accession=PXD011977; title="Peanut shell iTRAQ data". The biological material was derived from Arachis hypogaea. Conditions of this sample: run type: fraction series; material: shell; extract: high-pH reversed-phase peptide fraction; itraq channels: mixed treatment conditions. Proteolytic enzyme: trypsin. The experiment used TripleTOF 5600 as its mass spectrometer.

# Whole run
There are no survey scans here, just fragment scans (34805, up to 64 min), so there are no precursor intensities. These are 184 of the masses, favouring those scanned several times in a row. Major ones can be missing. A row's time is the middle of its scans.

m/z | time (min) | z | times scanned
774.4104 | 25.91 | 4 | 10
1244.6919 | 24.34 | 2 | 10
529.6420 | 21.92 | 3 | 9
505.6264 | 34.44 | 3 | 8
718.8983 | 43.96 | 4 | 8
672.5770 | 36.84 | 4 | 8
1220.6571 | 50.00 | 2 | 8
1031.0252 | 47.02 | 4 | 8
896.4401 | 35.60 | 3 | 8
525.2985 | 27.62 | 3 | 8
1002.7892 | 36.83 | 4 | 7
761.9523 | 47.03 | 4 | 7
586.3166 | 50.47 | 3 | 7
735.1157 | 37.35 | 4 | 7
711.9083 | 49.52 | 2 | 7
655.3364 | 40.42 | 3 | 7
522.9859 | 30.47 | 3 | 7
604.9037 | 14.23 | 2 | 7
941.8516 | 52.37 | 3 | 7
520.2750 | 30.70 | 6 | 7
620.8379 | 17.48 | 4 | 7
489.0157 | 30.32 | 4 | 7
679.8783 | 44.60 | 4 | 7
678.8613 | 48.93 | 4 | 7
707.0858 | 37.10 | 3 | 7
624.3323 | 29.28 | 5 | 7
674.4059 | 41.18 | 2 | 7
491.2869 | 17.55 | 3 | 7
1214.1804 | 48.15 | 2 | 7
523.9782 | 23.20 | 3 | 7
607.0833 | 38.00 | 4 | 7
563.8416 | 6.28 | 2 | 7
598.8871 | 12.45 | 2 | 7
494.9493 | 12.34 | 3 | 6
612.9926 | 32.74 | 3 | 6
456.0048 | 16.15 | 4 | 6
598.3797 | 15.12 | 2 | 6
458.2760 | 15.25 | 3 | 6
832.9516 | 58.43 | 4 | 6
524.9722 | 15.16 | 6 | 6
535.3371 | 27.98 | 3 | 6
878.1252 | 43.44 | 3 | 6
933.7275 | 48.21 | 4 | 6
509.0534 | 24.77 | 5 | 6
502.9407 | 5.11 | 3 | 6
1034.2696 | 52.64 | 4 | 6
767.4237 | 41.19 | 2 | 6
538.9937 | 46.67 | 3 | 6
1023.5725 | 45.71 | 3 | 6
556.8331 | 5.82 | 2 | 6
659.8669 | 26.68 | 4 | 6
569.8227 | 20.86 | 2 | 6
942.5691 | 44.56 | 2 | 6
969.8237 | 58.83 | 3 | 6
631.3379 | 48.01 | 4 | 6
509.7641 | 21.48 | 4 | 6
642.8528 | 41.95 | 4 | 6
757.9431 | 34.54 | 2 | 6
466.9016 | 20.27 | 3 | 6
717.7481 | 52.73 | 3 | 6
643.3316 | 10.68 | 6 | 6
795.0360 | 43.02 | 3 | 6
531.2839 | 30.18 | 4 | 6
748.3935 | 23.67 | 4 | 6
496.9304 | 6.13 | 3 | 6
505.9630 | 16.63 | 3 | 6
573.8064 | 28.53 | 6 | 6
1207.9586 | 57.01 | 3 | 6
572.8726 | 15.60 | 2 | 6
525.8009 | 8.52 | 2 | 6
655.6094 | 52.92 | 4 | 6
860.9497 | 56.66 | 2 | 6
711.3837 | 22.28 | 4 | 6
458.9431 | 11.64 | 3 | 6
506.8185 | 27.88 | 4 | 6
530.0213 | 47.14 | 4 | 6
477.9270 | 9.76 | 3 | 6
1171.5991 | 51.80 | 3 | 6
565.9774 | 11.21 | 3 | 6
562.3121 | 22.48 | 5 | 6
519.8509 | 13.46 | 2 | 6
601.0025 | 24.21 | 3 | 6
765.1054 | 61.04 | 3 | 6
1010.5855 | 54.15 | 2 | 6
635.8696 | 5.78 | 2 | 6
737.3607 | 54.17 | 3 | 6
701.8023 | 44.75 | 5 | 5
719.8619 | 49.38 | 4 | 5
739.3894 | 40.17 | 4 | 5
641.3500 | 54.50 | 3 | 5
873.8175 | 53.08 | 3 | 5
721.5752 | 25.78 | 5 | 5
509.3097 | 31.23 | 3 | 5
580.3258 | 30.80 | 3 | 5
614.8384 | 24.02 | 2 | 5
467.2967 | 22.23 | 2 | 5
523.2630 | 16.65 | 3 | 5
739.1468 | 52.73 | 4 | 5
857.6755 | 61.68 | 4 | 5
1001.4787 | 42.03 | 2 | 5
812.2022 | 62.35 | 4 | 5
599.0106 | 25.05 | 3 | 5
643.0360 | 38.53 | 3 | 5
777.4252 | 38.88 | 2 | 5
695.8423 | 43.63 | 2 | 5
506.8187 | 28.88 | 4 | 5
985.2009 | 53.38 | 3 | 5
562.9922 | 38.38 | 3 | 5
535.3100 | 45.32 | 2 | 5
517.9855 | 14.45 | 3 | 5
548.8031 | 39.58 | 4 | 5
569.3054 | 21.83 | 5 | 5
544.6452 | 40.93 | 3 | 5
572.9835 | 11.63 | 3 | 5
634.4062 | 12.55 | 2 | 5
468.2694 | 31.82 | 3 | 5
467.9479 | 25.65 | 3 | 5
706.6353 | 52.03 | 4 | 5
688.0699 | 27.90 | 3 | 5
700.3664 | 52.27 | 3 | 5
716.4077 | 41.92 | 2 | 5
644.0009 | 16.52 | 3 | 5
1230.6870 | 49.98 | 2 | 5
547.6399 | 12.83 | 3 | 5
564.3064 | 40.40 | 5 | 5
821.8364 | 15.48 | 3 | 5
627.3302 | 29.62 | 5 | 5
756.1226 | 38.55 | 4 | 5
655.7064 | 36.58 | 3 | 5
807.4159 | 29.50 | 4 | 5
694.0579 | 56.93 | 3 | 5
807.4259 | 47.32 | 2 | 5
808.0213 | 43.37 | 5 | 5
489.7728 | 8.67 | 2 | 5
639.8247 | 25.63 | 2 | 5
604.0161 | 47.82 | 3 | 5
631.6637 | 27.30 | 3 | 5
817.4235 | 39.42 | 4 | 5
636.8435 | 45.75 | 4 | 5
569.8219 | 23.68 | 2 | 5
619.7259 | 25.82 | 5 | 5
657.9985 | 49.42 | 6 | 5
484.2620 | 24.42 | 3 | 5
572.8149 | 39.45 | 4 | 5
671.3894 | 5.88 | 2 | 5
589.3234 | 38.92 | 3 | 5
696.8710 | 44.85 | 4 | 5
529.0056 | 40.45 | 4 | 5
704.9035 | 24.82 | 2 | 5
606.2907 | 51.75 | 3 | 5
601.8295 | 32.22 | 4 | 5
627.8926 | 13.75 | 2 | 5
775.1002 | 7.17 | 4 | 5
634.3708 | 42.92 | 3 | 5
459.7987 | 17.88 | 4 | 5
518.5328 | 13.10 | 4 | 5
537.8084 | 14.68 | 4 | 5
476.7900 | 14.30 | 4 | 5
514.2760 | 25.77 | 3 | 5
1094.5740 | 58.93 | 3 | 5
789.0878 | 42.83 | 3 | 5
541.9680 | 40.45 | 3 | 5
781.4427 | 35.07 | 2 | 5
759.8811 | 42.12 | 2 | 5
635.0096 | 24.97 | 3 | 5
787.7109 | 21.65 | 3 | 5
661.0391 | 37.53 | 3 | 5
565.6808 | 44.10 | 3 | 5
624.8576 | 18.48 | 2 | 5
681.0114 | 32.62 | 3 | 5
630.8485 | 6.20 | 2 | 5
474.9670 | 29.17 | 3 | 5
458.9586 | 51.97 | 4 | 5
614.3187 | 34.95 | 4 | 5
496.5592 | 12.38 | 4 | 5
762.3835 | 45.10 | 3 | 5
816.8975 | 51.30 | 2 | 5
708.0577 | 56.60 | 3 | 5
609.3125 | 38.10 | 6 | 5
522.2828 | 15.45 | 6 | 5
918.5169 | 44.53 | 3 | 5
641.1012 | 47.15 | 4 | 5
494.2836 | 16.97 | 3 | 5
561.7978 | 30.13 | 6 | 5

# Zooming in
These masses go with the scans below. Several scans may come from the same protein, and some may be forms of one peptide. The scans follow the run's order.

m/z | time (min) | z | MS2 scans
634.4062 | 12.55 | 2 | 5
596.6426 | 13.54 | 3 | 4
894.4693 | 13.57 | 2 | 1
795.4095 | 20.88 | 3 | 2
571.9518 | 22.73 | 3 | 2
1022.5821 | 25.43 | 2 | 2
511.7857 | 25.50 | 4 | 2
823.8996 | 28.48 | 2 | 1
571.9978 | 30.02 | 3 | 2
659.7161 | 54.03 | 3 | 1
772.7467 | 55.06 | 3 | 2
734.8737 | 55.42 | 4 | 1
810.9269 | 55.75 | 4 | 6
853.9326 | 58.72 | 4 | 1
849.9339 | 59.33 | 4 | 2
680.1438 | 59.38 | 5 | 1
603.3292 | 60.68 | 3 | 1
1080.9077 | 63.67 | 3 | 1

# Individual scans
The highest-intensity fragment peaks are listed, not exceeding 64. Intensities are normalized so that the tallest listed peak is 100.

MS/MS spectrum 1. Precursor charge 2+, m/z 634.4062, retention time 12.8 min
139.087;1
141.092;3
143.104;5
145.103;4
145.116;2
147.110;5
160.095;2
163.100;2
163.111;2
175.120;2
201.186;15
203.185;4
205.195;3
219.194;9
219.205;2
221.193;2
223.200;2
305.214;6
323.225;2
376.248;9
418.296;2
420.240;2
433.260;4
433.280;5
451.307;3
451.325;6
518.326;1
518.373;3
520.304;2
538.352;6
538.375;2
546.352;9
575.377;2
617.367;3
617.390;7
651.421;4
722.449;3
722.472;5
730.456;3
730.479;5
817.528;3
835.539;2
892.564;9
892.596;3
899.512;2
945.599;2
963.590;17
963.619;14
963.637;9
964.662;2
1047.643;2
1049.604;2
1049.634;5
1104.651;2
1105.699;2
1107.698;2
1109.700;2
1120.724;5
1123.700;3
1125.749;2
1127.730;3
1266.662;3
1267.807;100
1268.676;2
Match: (+304.21)-AGIALSK(+304.21), probability 95%
Protein: Glyceraldehyde-3-phosphate dehydrogenase (Ahy_A03g014022, A0A445DWQ9)
Explained peaks:
y1: 451.325
y2: 538.352
y4: 722.472
y5: 835.539
y6: 892.564
b1: 376.248
b3: 546.352
b4: 617.390
b5: 730.479
parent: 1267.807

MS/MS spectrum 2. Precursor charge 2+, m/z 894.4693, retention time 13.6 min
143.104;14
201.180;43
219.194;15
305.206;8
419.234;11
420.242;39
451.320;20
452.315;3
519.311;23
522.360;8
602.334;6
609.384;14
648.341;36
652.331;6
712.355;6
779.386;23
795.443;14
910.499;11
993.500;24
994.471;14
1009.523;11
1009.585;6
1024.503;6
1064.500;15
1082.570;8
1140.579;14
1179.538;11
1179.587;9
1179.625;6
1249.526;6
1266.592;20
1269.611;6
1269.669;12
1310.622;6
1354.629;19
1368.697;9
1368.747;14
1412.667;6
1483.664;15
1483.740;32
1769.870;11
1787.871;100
Match: (+304.21)-DVEMVDADSAK(+304.21), probability 99%
Protein: RRM domain-containing protein (Ahy_A03g016500, A0A445E3H0)
Explained peaks:
y1: 451.320
y2: 522.360
y3: 609.384
y5: 795.443
y8: 1140.579
y9: 1269.611
y10: 1368.697
b1: 420.242
b2: 519.311
b3: 648.341
b4: 779.386
b6: 993.500
b8: 1179.538
b9: 1266.592

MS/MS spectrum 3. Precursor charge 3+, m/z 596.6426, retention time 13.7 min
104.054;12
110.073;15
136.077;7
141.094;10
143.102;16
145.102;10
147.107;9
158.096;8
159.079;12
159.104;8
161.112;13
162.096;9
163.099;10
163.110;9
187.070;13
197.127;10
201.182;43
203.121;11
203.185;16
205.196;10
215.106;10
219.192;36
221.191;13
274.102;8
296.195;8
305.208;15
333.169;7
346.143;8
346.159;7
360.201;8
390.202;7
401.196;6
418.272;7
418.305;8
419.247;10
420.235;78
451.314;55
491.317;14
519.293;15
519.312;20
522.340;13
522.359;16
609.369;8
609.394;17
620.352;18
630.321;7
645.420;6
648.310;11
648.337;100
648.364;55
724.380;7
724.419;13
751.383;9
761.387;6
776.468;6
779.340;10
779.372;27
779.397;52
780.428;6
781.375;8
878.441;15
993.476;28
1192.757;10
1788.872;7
Same neutral mass as scan 2, at another charge and at about the same time. The peaks in common include scan 2's b1, b2, b4, y1, y2 and y3.
Match: (+304.21)-DVEMVDADSAK(+304.21), probability 99%
Protein: RRM domain-containing protein (Ahy_A03g016500, A0A445E3H0)
Explained peaks:
y1: 451.314
y2: 522.359
y3: 609.394
y4: 724.419
b1: 420.235
b2: 519.312
b3: 648.364
b4: 779.397
b6: 993.476
y3-H2O 2+: 296.195
b4-H2O: 761.387
a2: 491.317
a3: 620.352
internal MVD: 346.143
imm M: 104.054

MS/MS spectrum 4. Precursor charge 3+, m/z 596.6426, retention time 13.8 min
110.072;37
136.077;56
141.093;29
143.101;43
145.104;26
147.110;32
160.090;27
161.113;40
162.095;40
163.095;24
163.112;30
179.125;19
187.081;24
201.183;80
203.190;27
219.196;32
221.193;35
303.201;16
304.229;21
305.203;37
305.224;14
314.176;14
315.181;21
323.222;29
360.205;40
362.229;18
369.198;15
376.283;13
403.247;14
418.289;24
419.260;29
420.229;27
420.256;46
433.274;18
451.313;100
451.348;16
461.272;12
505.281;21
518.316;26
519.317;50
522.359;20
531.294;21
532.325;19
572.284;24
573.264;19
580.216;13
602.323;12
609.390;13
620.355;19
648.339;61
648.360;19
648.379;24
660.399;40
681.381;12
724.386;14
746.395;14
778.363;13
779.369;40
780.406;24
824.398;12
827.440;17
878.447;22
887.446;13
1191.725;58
Same precursor as scan 3 and at about the same time. Recurring here: that scan's b2, b3, y1, y2 and y3.
Match: (+304.21)-DVEMVDADSAK(+304.21), probability 99%
Protein: RRM domain-containing protein (Ahy_A03g016500, A0A445E3H0)
Explained peaks:
y1: 451.313
y2: 522.359
y3: 609.390
y3 2+: 305.203
y7 2+: 505.281
b2: 519.317
b3: 648.360
b5: 878.447
a3: 620.355

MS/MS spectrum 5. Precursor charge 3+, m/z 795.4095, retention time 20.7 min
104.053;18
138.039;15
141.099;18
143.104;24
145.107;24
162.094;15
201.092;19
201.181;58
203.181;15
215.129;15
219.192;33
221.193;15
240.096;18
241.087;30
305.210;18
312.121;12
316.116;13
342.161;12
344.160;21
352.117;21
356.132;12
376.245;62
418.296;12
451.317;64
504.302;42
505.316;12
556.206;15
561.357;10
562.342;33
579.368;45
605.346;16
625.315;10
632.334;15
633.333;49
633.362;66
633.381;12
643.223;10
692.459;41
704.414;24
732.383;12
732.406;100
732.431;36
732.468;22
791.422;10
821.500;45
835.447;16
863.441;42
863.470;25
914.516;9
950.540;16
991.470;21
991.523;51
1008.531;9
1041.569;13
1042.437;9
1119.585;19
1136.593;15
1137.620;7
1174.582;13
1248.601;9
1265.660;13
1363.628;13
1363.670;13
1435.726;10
Match: (+304.21)-AQEVMQQEDAEELQK(+304.21), probability 99%
Protein: signal-recognition-particle GTPase (Ahy_A06g028200, A0A445CQI5)
Explained peaks:
y1: 451.317
y2: 579.368
y3: 692.459
y4: 821.500
y5: 950.540
y7: 1136.593
y8: 1265.660
y8 2+: 633.333
b1: 376.245
b2: 504.302
b3: 633.362
b4: 732.431
b5: 863.470
b6: 991.523
b7: 1119.585
b8: 1248.601
b9: 1363.628
y2-NH3: 562.342
a3: 605.346
internal EDA: 316.116
imm M: 104.053
whole tag: 305.210

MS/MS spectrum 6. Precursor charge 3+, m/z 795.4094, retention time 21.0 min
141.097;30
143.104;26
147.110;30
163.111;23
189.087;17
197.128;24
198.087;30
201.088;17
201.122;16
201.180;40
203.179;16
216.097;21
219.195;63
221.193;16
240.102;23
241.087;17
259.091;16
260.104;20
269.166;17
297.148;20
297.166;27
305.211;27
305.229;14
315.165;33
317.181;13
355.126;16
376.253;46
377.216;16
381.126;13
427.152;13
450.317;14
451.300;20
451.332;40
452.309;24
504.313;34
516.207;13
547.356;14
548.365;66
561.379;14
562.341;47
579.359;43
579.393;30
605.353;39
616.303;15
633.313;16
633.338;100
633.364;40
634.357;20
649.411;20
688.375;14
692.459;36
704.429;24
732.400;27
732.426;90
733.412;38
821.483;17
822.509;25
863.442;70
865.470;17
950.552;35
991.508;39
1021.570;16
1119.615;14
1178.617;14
Same precursor as scan 5 and at about the same time. The peaks in common include scan 5's b1, b2, b4, b6, y3 and y5.
Match: (+304.21)-AQEVMQQEDAEELQK(+304.21), probability 99%
Protein: signal-recognition-particle GTPase (Ahy_A06g028200, A0A445CQI5)
Explained peaks:
y3: 692.459
y5: 950.552
y6: 1021.570
b1: 376.253
b2: 504.313
b3: 633.338
b4: 732.426
b6: 991.508
y2-NH3: 562.341
a3: 605.353
a4: 704.429
whole tag: 305.211

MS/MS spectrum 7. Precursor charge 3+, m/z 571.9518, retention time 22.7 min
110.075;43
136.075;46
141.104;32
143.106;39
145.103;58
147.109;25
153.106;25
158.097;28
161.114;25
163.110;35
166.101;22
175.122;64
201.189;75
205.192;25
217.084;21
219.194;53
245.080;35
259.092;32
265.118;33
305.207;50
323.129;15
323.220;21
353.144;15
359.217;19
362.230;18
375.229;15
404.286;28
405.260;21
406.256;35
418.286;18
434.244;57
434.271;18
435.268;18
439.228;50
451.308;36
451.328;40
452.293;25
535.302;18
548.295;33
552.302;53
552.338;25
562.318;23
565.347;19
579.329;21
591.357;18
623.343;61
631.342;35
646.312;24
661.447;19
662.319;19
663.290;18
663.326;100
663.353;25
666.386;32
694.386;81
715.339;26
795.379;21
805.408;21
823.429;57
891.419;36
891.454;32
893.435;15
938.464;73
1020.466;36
Match: (+304.21)-ENDLDEAALYTR, probability 99%
Protein: Pentatricopeptide repeat-containing protein (Ahy_A08g038007, A0A445BSL7)
Explained peaks:
y1: 175.122
y3: 439.228
y5: 623.343
y6: 694.386
y7: 823.429
y8: 938.464
b2: 548.295
b3: 663.326
b5: 891.419
b6: 1020.466
y7-H2O: 805.408
a1: 406.256
imm Y: 136.075

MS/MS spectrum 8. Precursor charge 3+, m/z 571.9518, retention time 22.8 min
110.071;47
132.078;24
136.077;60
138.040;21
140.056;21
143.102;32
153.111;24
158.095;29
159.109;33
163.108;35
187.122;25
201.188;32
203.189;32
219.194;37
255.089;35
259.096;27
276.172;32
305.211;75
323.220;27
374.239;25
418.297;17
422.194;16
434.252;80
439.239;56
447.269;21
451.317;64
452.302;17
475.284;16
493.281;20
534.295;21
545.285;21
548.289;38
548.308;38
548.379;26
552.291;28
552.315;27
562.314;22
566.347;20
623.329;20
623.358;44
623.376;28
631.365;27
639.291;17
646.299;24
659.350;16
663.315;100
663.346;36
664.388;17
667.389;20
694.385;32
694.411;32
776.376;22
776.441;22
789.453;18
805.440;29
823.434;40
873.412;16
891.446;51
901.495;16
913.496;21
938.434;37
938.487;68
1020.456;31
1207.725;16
The same precursor as scan 7 and at about the same time. Shared peaks include scan 7's b2, b3, y5, y6 and y7.
Match: (+304.21)-ENDLDEAALYTR, probability 99%
Protein: Pentatricopeptide repeat-containing protein (Ahy_A08g038007, A0A445BSL7)
Explained peaks:
y4: 552.315
y5: 623.358
y6: 694.385
y7: 823.434
b1: 434.252
b2: 548.289
b3: 663.315
b5: 891.446
y1-NH3: 158.095
y4-H2O: 534.295
b3-NH3: 646.299
b5-H2O: 873.412
imm Y: 136.077
whole tag: 305.211

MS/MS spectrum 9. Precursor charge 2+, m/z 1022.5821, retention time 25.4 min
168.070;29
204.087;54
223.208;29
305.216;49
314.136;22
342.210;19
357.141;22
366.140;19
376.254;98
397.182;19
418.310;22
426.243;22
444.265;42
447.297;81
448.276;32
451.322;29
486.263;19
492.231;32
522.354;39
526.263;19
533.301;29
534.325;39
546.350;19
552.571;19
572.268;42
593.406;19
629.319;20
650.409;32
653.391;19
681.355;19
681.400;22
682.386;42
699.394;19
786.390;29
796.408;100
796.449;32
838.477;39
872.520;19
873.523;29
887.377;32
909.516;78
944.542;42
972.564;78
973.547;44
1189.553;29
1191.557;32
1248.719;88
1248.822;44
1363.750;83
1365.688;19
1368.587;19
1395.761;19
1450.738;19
Match: (+304.21)-AASFN(+0.98)IIPSSTGAAK(+304.21), probability 95%
Protein: Glyceraldehyde-3-phosphate dehydrogenase (Ahy_A03g014022, A0A445DWQ9)
Explained peaks:
y1: 451.322
y2: 522.354
y4: 650.409
y6: 838.477
y11: 1363.750
y11 2+: 682.386
b1: 376.254
b3: 534.325
b4: 681.400
b5: 796.408
b6: 909.516
a4: 653.391

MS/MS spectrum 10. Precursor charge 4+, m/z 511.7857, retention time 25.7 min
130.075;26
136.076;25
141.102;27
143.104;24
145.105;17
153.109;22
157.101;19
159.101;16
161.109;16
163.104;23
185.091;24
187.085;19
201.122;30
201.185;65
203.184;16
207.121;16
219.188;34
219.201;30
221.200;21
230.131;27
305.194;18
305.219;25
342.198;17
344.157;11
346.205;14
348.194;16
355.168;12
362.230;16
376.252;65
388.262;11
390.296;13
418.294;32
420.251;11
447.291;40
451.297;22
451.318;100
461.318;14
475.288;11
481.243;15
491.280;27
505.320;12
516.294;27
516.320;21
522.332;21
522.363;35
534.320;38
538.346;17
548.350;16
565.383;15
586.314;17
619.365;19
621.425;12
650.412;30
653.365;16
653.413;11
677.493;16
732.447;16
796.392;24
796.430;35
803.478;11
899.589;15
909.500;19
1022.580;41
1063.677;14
Same neutral mass as scan 9, in a different charge state and at about the same time. Shared peaks include scan 9's b1, b3, b6, y1, y2 and y4.
Match: (+304.21)-AASFN(+0.98)IIPSSTGAAK(+304.21), probability 98%
Protein: Glyceraldehyde-3-phosphate dehydrogenase (Ahy_A03g014022, A0A445DWQ9)
Explained peaks:
y1: 451.318
y2: 522.363
y4: 650.412
b1: 376.252
b2: 447.291
b3: 534.320
b5: 796.430
b6: 909.500
b7: 1022.580
y2-NH3: 505.320

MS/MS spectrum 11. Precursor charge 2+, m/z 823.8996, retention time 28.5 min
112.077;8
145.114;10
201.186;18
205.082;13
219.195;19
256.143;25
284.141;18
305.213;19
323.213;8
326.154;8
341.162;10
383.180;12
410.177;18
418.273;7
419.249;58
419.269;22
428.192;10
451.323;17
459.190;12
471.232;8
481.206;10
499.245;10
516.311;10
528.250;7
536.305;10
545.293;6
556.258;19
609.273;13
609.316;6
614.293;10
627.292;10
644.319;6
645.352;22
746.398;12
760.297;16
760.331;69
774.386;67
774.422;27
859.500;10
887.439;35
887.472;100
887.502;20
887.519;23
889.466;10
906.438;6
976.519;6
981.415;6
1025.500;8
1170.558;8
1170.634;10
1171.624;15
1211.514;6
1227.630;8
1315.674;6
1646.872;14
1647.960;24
Match: (+304.21)-NPEEIPWGSAGAD, probability 99%
Protein: Glyceraldehyde-3-phosphate dehydrogenase (Ahy_A03g014022, A0A445DWQ9)
Explained peaks:
y2: 205.082
y8: 760.331
b1: 419.249
b2: 516.311
b3: 645.352
b4: 774.386
b5: 887.472
b8: 1227.630
y6-H2O: 459.190
a4: 746.398
internal PWG: 341.162
internal PWGS: 428.192
whole tag: 305.213

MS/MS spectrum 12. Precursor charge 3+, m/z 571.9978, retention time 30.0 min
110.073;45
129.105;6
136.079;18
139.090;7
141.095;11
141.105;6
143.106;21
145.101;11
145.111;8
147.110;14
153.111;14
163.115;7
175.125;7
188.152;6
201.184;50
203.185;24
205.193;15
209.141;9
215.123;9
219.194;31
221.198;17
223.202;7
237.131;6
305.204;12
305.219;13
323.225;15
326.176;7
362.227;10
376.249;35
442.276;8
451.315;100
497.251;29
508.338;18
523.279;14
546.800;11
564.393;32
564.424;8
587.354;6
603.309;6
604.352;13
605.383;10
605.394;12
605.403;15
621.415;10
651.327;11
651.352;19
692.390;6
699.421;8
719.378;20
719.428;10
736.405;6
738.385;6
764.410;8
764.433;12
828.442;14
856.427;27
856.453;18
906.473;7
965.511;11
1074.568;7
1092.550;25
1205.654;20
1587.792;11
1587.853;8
Match: (+304.21)-AM(+15.99)QLLESGLK(+304.21), probability 99%
Protein: 60S ribosomal protein L11 (Ahy_B10g100608, A0A444WXD7)
Explained peaks:
y1: 451.315
y2: 564.393
y3: 621.415
b1: 376.249
b2: 523.279
b3: 651.352
b4: 764.433
y8-H2O 2+: 587.354

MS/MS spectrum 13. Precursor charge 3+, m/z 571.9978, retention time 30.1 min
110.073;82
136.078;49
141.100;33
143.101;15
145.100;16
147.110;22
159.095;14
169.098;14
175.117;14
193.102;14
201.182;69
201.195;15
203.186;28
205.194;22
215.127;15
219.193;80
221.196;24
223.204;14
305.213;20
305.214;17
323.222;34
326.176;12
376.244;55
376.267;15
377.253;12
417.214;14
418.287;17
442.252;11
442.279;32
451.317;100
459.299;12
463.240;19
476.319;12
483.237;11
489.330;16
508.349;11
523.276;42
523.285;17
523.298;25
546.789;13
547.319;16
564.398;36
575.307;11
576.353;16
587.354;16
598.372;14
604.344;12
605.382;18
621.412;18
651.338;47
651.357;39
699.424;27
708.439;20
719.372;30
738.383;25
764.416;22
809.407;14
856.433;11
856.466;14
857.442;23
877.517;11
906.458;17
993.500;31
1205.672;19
Same precursor as scan 12 and at about the same time. Shared peaks include that scan's b1, b2, b3, b4, y1, y2 and y3.
Match: (+304.21)-AM(+15.99)QLLESGLK(+304.21), probability 99%
Protein: 60S ribosomal protein L11 (Ahy_B10g100608, A0A444WXD7)
Explained peaks:
y1: 451.317
y2: 564.398
y3: 621.412
y4: 708.439
b1: 376.244
b2: 523.285
b3: 651.338
b4: 764.416
b5: 877.517
y8-H2O 2+: 587.354
whole tag: 305.213

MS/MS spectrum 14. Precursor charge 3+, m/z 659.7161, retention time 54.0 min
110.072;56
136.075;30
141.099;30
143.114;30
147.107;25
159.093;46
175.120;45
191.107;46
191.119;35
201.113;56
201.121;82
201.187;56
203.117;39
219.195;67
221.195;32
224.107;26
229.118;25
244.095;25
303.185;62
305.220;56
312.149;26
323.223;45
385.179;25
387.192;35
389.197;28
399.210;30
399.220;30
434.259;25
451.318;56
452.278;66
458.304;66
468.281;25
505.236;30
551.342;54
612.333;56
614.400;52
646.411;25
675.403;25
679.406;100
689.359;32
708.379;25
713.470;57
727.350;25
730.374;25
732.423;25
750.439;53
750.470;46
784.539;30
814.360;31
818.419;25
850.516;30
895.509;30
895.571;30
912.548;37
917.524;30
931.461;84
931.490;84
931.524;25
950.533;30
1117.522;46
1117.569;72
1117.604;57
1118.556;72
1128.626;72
Match: (+304.21)-FVQAVTDQAVGVGLIR, probability 99%
Protein: signal-recognition-particle GTPase (Ahy_A06g028200, A0A445CQI5)
Explained peaks:
y1: 175.120
y4: 458.304
y6: 614.400
y7: 713.470
y9: 912.548
y11: 1128.626
b1: 452.278
b2: 551.342
b3: 679.406
b4: 750.439
b4-H2O: 732.423

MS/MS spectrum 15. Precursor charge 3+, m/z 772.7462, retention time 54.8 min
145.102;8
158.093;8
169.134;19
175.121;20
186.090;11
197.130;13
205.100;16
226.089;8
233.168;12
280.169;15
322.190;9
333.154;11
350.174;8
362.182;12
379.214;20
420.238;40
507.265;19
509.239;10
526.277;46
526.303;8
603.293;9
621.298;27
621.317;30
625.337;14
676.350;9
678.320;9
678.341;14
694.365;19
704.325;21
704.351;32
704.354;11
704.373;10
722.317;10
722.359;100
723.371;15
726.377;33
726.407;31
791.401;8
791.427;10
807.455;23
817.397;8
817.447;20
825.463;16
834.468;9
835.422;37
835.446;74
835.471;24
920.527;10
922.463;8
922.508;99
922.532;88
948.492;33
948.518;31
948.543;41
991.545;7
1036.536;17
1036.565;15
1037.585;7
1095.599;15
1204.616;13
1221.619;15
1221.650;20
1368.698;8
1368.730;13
Match: (+304.21)-DSNTLLFGQNPVTVFGFR, probability 99%
Protein: a variant or close relative of Glyceraldehyde-3-phosphate dehydrogenase (Ahy_A03g014022, A0A445DWQ9)
Explained peaks:
y1: 175.121
y2: 322.190
y3: 379.214
y4: 526.277
y5: 625.337
y6: 726.407
y7: 825.463
y8: 922.508
y9: 1036.565
y11: 1221.650
y12: 1368.698
b1: 420.238
b2: 507.265
b3: 621.317
b4: 722.359
b5: 835.446
b6: 948.543
b7: 1095.599
y1-NH3: 158.093
y3-NH3: 362.182
y7-H2O: 807.455
y11-NH3: 1204.616
y12-NH3 2+: 676.350
b3-H2O: 603.293
b4-H2O: 704.351
b5-H2O: 817.447
a4: 694.365
internal PV-CO: 169.134
internal PV: 197.130
internal FGQ: 333.154

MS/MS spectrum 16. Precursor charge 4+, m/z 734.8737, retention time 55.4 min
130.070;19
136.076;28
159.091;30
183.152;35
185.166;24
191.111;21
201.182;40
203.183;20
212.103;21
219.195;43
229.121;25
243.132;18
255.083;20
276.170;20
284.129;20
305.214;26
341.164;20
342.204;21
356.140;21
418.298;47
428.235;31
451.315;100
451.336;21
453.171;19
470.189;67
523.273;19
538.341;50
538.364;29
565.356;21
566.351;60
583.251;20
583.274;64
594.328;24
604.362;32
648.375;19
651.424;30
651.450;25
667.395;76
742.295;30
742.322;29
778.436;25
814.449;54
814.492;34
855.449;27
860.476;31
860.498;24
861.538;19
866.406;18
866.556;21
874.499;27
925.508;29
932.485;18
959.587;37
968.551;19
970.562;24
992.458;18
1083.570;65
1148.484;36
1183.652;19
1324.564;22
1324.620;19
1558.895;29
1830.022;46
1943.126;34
Match: NPEEIPWGSAGADIIVESTGVFTDK(+304.21), probability 90%
Protein: Glyceraldehyde-3-phosphate dehydrogenase (Ahy_A03g014022, A0A445DWQ9)
Explained peaks:
y1: 451.315
y2: 566.351
y3: 667.395
y4: 814.449
y6: 970.562
b2: 212.103
b4: 470.189
b5: 583.274
b7: 866.406
b13: 1324.564
b9-H2O: 992.458
internal PWG: 341.164
internal DII: 342.204
imm W: 159.091
whole tag: 305.214

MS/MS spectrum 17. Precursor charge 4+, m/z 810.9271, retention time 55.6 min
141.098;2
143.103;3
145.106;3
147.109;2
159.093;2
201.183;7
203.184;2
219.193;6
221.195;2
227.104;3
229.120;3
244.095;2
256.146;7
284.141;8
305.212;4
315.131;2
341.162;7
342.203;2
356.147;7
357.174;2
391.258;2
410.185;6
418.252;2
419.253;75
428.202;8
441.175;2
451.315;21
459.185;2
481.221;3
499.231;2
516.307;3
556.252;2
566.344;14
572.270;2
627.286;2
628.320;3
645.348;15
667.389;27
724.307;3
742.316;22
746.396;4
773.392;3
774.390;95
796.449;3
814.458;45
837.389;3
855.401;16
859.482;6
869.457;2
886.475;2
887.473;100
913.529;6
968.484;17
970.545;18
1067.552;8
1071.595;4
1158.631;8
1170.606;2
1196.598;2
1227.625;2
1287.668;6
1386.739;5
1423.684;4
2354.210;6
Against scan 16, the neutral mass is about 304.21 Da heavier. Recurring here: scan 16's y1, y2, y3, y4 and y6. Shifted by that mass: that scan's b2 to 516.307, b4 to 774.390, b5 to 887.473, b7 to 1170.606.
Match: (+304.21)-NPEEIPWGSAGADIIVESTGVFTDK(+304.21), probability 99%
Protein: Glyceraldehyde-3-phosphate dehydrogenase (Ahy_A03g014022, A0A445DWQ9)
Explained peaks:
y1: 451.315
y2: 566.344
y3: 667.389
y4: 814.458
y5: 913.529
y6: 970.545
y7: 1071.595
y8: 1158.631
y9: 1287.668
y10: 1386.739
y20: 2354.210
b1: 419.253
b2: 516.307
b3: 645.348
b4: 774.390
b5: 887.473
b7: 1170.606
b8: 1227.625
y4-H2O: 796.449
b3-NH3: 628.320
b5-H2O: 869.457
a1: 391.258
a4: 746.396
a5: 859.482
internal DI: 229.120
internal AGAD: 315.131
internal PWG: 341.162
internal DII: 342.203
internal GADI: 357.174
internal PWGSA: 499.231
internal PWGSAG: 556.252
imm W: 159.093
whole tag: 305.212

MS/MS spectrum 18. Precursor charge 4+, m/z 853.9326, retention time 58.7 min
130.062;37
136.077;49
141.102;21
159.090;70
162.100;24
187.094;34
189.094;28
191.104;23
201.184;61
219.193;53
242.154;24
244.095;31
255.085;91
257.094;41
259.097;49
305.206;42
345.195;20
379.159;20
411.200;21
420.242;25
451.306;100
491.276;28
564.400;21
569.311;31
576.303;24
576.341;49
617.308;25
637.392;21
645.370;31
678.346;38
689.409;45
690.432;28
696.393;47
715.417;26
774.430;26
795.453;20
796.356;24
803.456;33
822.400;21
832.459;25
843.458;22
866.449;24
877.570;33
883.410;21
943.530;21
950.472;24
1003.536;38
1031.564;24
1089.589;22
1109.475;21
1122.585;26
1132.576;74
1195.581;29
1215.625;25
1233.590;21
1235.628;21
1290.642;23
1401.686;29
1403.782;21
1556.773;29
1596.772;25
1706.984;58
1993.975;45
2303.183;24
Match: (+304.21)-DGVLNEAETWSSLLLDGLHSDEEM(+15.99)K(+304.21), probability 90%
Protein: Anthocyanin 5-aromatic acyltransferase (Ahy_Scaffold8g108339, A0A444WMY2)
Explained peaks:
y15: 1993.975
b1: 420.242
b4: 689.409
b5: 803.456
b7: 1003.536
b8: 1132.576
y8-H2O: 1290.642
b9-H2O: 1215.625
b10-H2O: 1401.686
imm W: 159.090

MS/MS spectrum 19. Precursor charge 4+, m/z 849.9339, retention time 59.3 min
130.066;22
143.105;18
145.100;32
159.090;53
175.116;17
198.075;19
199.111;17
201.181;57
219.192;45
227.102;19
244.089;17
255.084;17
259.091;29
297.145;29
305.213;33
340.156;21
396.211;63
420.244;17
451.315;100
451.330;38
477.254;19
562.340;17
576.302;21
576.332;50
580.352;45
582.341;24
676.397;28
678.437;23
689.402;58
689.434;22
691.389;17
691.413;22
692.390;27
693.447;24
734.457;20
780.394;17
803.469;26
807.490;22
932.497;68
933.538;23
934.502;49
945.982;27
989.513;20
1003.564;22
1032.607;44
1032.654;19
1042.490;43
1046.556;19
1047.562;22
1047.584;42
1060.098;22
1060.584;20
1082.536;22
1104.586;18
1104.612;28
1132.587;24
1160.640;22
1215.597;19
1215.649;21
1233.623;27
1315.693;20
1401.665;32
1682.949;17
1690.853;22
Against scan 18, this peptide measures about 15.99 Da lighter. The peaks in common include scan 18's b1, b4, b5 and b8.
Match: (+304.21)-DGVLNEAETWSSLLLDGLHSDEEMK(+304.21), probability 98%
Protein: Anthocyanin 5-aromatic acyltransferase (Ahy_Scaffold8g108339, A0A444WMY2)
Explained peaks:
y1: 451.315
y6: 1042.490
y12: 1690.853
y14 2+: 945.982
y15 2+: 989.513
y16 2+: 1082.536
b1: 420.244
b2: 477.254
b3: 576.332
b4: 689.402
b5: 803.469
b6: 932.497
b8: 1132.587
b9: 1233.623
y11-H2O 2+: 780.394
b9-H2O: 1215.597
a8: 1104.586
imm W: 159.090
whole tag: 305.213

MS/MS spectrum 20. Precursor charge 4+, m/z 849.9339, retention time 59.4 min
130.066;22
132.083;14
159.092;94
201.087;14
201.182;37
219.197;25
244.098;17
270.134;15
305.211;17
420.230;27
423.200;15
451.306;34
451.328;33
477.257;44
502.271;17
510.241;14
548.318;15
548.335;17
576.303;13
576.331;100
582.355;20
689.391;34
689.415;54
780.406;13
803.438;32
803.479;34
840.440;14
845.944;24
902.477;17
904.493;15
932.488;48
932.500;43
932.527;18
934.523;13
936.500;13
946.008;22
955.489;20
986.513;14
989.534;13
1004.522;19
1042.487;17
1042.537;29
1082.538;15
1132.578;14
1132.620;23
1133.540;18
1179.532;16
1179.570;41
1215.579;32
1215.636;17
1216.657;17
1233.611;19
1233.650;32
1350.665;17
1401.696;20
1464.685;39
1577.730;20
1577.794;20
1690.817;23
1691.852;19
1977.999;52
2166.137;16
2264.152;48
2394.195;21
The same precursor as scan 19 and at about the same time. The peaks in common include scan 19's b2, b3, b4, b6, b8, b9, y6 and y16 2+.
Match: (+304.21)-DGVLNEAETWSSLLLDGLHSDEEMK(+304.21), probability 99%
Protein: Anthocyanin 5-aromatic acyltransferase (Ahy_Scaffold8g108339, A0A444WMY2)
Explained peaks:
y2: 582.355
y4: 840.440
y5: 955.489
y6: 1042.487
y7: 1179.570
y10: 1464.685
y11: 1577.794
y12 2+: 845.944
y13 2+: 902.477
y14 2+: 946.008
y15: 1977.999
y16 2+: 1082.538
y18: 2394.195
b2: 477.257
b3: 576.331
b4: 689.415
b6: 932.500
b8: 1132.578
b9: 1233.611
b7-NH3: 986.513
b9-H2O: 1215.636
b10-H2O: 1401.696
a3: 548.335
internal EA: 201.087
internal DGLH: 423.200
imm W: 159.092
whole tag: 305.211

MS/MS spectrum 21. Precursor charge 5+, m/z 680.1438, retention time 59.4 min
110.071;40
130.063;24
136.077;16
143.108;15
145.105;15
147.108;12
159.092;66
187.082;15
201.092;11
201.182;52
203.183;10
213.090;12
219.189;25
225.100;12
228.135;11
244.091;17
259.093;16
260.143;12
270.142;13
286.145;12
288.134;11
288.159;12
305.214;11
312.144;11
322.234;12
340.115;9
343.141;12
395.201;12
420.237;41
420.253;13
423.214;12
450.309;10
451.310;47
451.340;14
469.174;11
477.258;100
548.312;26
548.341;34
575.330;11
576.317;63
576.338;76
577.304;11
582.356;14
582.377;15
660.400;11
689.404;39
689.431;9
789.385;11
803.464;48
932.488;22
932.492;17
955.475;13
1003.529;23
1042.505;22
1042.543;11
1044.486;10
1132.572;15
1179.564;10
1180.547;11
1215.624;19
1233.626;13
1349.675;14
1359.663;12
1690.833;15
Same neutral mass as scan 19, at another charge and at about the same time. The peaks in common include scan 19's b4, b5, b6, b8, b9, y1, y6 and y12.
Match: (+304.21)-DGVLNEAETWSSLLLDGLHSDEEMK(+304.21), probability 99%
Protein: Anthocyanin 5-aromatic acyltransferase (Ahy_Scaffold8g108339, A0A444WMY2)
Explained peaks:
y1: 451.310
y2: 582.356
y5: 955.475
y6: 1042.505
y7: 1179.564
y9: 1349.675
y11 2+: 789.385
y12: 1690.833
b1: 420.237
b2: 477.258
b3: 576.338
b4: 689.404
b5: 803.464
b6: 932.492
b7: 1003.529
b8: 1132.572
b9: 1233.626
b9-H2O: 1215.624
a3: 548.341
internal NE: 244.091
internal EE: 259.093
internal TW: 288.134
internal GLHS: 395.201
imm H: 110.071
imm W: 159.092
whole tag: 305.214

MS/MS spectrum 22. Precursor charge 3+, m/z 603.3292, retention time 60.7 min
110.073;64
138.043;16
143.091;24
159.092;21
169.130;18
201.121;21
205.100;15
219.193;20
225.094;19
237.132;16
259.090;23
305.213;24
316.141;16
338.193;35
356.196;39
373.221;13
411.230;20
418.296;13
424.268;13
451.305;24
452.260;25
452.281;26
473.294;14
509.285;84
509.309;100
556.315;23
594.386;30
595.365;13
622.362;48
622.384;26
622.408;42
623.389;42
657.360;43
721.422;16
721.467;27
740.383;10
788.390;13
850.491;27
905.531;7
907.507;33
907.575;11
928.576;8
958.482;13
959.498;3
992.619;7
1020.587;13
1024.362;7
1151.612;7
Match: (+304.21)-FGIVEGLMTTVHSI, probability 99%
Protein: Glyceraldehyde-3-phosphate dehydrogenase (Ahy_A03g014022, A0A445DWQ9)
Explained peaks:
y3: 356.196
y5: 556.315
y6: 657.360
y7: 788.390
b1: 452.281
b2: 509.309
b3: 622.384
b4: 721.467
b5: 850.491
b6: 907.507
b7: 1020.587
y2-H2O: 201.121
a3: 594.386
imm H: 110.073
whole tag: 305.213

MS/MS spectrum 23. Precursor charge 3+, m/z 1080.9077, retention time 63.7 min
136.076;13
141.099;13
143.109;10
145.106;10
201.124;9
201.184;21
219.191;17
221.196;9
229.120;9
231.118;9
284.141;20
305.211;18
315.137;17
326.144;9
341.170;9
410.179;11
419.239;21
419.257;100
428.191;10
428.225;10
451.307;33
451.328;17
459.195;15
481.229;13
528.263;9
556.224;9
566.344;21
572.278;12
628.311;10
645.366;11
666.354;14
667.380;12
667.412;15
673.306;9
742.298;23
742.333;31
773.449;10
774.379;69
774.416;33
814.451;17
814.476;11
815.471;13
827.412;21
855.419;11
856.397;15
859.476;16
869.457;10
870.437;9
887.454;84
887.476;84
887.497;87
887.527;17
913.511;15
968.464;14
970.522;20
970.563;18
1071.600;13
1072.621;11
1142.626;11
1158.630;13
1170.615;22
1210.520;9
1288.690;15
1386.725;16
The same neutral mass as scan 17, at another charge, but 8 min later. Recurring here: that scan's b7, y2, y3, y4, y6, y7, y8 and y10.
Match: (+304.21)-NPEEIPWGSAGADIIVESTGVFTDK(+304.21), probability 90%
Protein: Glyceraldehyde-3-phosphate dehydrogenase (Ahy_A03g014022, A0A445DWQ9)
Explained peaks:
y2: 566.344
y3: 667.380
y4: 814.451
y6: 970.563
y7: 1071.600
y8: 1158.630
y10: 1386.725
b1: 419.257
b4: 774.379
b5: 887.476
b7: 1170.615
b5-H2O: 869.457
b5-NH3: 870.437
a5: 859.476
internal PWGS: 428.191
whole tag: 305.211

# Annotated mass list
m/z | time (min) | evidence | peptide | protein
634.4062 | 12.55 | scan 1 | (+304.21)-AGIALSK(+304.21) | Glyceraldehyde-3-phosphate dehydrogenase (A0A445DWQ9)
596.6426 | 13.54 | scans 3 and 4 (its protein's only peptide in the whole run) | (+304.21)-DVEMVDADSAK(+304.21) | RRM domain-containing protein (A0A445E3H0) (rests on one peptide)
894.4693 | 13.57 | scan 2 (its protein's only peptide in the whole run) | (+304.21)-DVEMVDADSAK(+304.21) | RRM domain-containing protein (A0A445E3H0) (rests on one peptide)
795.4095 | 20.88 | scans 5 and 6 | (+304.21)-AQEVMQQEDAEELQK(+304.21) | signal-recognition-particle GTPase (A0A445CQI5)
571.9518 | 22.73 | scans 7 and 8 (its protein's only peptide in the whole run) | (+304.21)-ENDLDEAALYTR | Pentatricopeptide repeat-containing protein (A0A445BSL7) (rests on one peptide)
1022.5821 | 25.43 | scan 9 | (+304.21)-AASFN(+0.98)IIPSSTGAAK(+304.21) | Glyceraldehyde-3-phosphate dehydrogenase (A0A445DWQ9)
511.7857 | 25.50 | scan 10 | (+304.21)-AASFN(+0.98)IIPSSTGAAK(+304.21) | Glyceraldehyde-3-phosphate dehydrogenase (A0A445DWQ9)
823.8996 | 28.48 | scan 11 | (+304.21)-NPEEIPWGSAGAD | Glyceraldehyde-3-phosphate dehydrogenase (A0A445DWQ9)
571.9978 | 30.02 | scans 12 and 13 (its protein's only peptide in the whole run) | (+304.21)-AM(+15.99)QLLESGLK(+304.21) | 60S ribosomal protein L11 (A0A444WXD7) (rests on one peptide)
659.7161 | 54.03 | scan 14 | (+304.21)-FVQAVTDQAVGVGLIR | signal-recognition-particle GTPase (A0A445CQI5)
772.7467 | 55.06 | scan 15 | (+304.21)-DSNTLLFGQNPVTVFGFR | a variant or close relative of Glyceraldehyde-3-phosphate dehydrogenase (A0A445DWQ9)
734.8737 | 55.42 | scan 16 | NPEEIPWGSAGADIIVESTGVFTDK(+304.21) | Glyceraldehyde-3-phosphate dehydrogenase (A0A445DWQ9)
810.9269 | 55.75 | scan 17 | (+304.21)-NPEEIPWGSAGADIIVESTGVFTDK(+304.21) | Glyceraldehyde-3-phosphate dehydrogenase (A0A445DWQ9)
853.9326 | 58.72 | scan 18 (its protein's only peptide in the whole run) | (+304.21)-DGVLNEAETWSSLLLDGLHSDEEM(+15.99)K(+304.21) | Anthocyanin 5-aromatic acyltransferase (A0A444WMY2) (rests on one peptide)
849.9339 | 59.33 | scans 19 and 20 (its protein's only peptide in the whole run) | (+304.21)-DGVLNEAETWSSLLLDGLHSDEEMK(+304.21) | Anthocyanin 5-aromatic acyltransferase (A0A444WMY2) (rests on one peptide)
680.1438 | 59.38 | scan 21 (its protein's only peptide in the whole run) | (+304.21)-DGVLNEAETWSSLLLDGLHSDEEMK(+304.21) | Anthocyanin 5-aromatic acyltransferase (A0A444WMY2) (rests on one peptide)
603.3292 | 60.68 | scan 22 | (+304.21)-FGIVEGLMTTVHSI | Glyceraldehyde-3-phosphate dehydrogenase (A0A445DWQ9)
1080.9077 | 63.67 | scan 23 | (+304.21)-NPEEIPWGSAGADIIVESTGVFTDK(+304.21) | Glyceraldehyde-3-phosphate dehydrogenase (A0A445DWQ9)

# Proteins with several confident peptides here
- Scans 1, 9, 10, 11, 15, 16, 17, 22 and 23: 6 peptides of Glyceraldehyde-3-phosphate dehydrogenase (Ahy_A03g014022, A0A445DWQ9) or of its close relatives.
- Scans 5, 6 and 14: 2 peptides of signal-recognition-particle GTPase (Ahy_A06g028200, A0A445CQI5). These scans cover residues 180-195 and 435-449 of its 728 residues.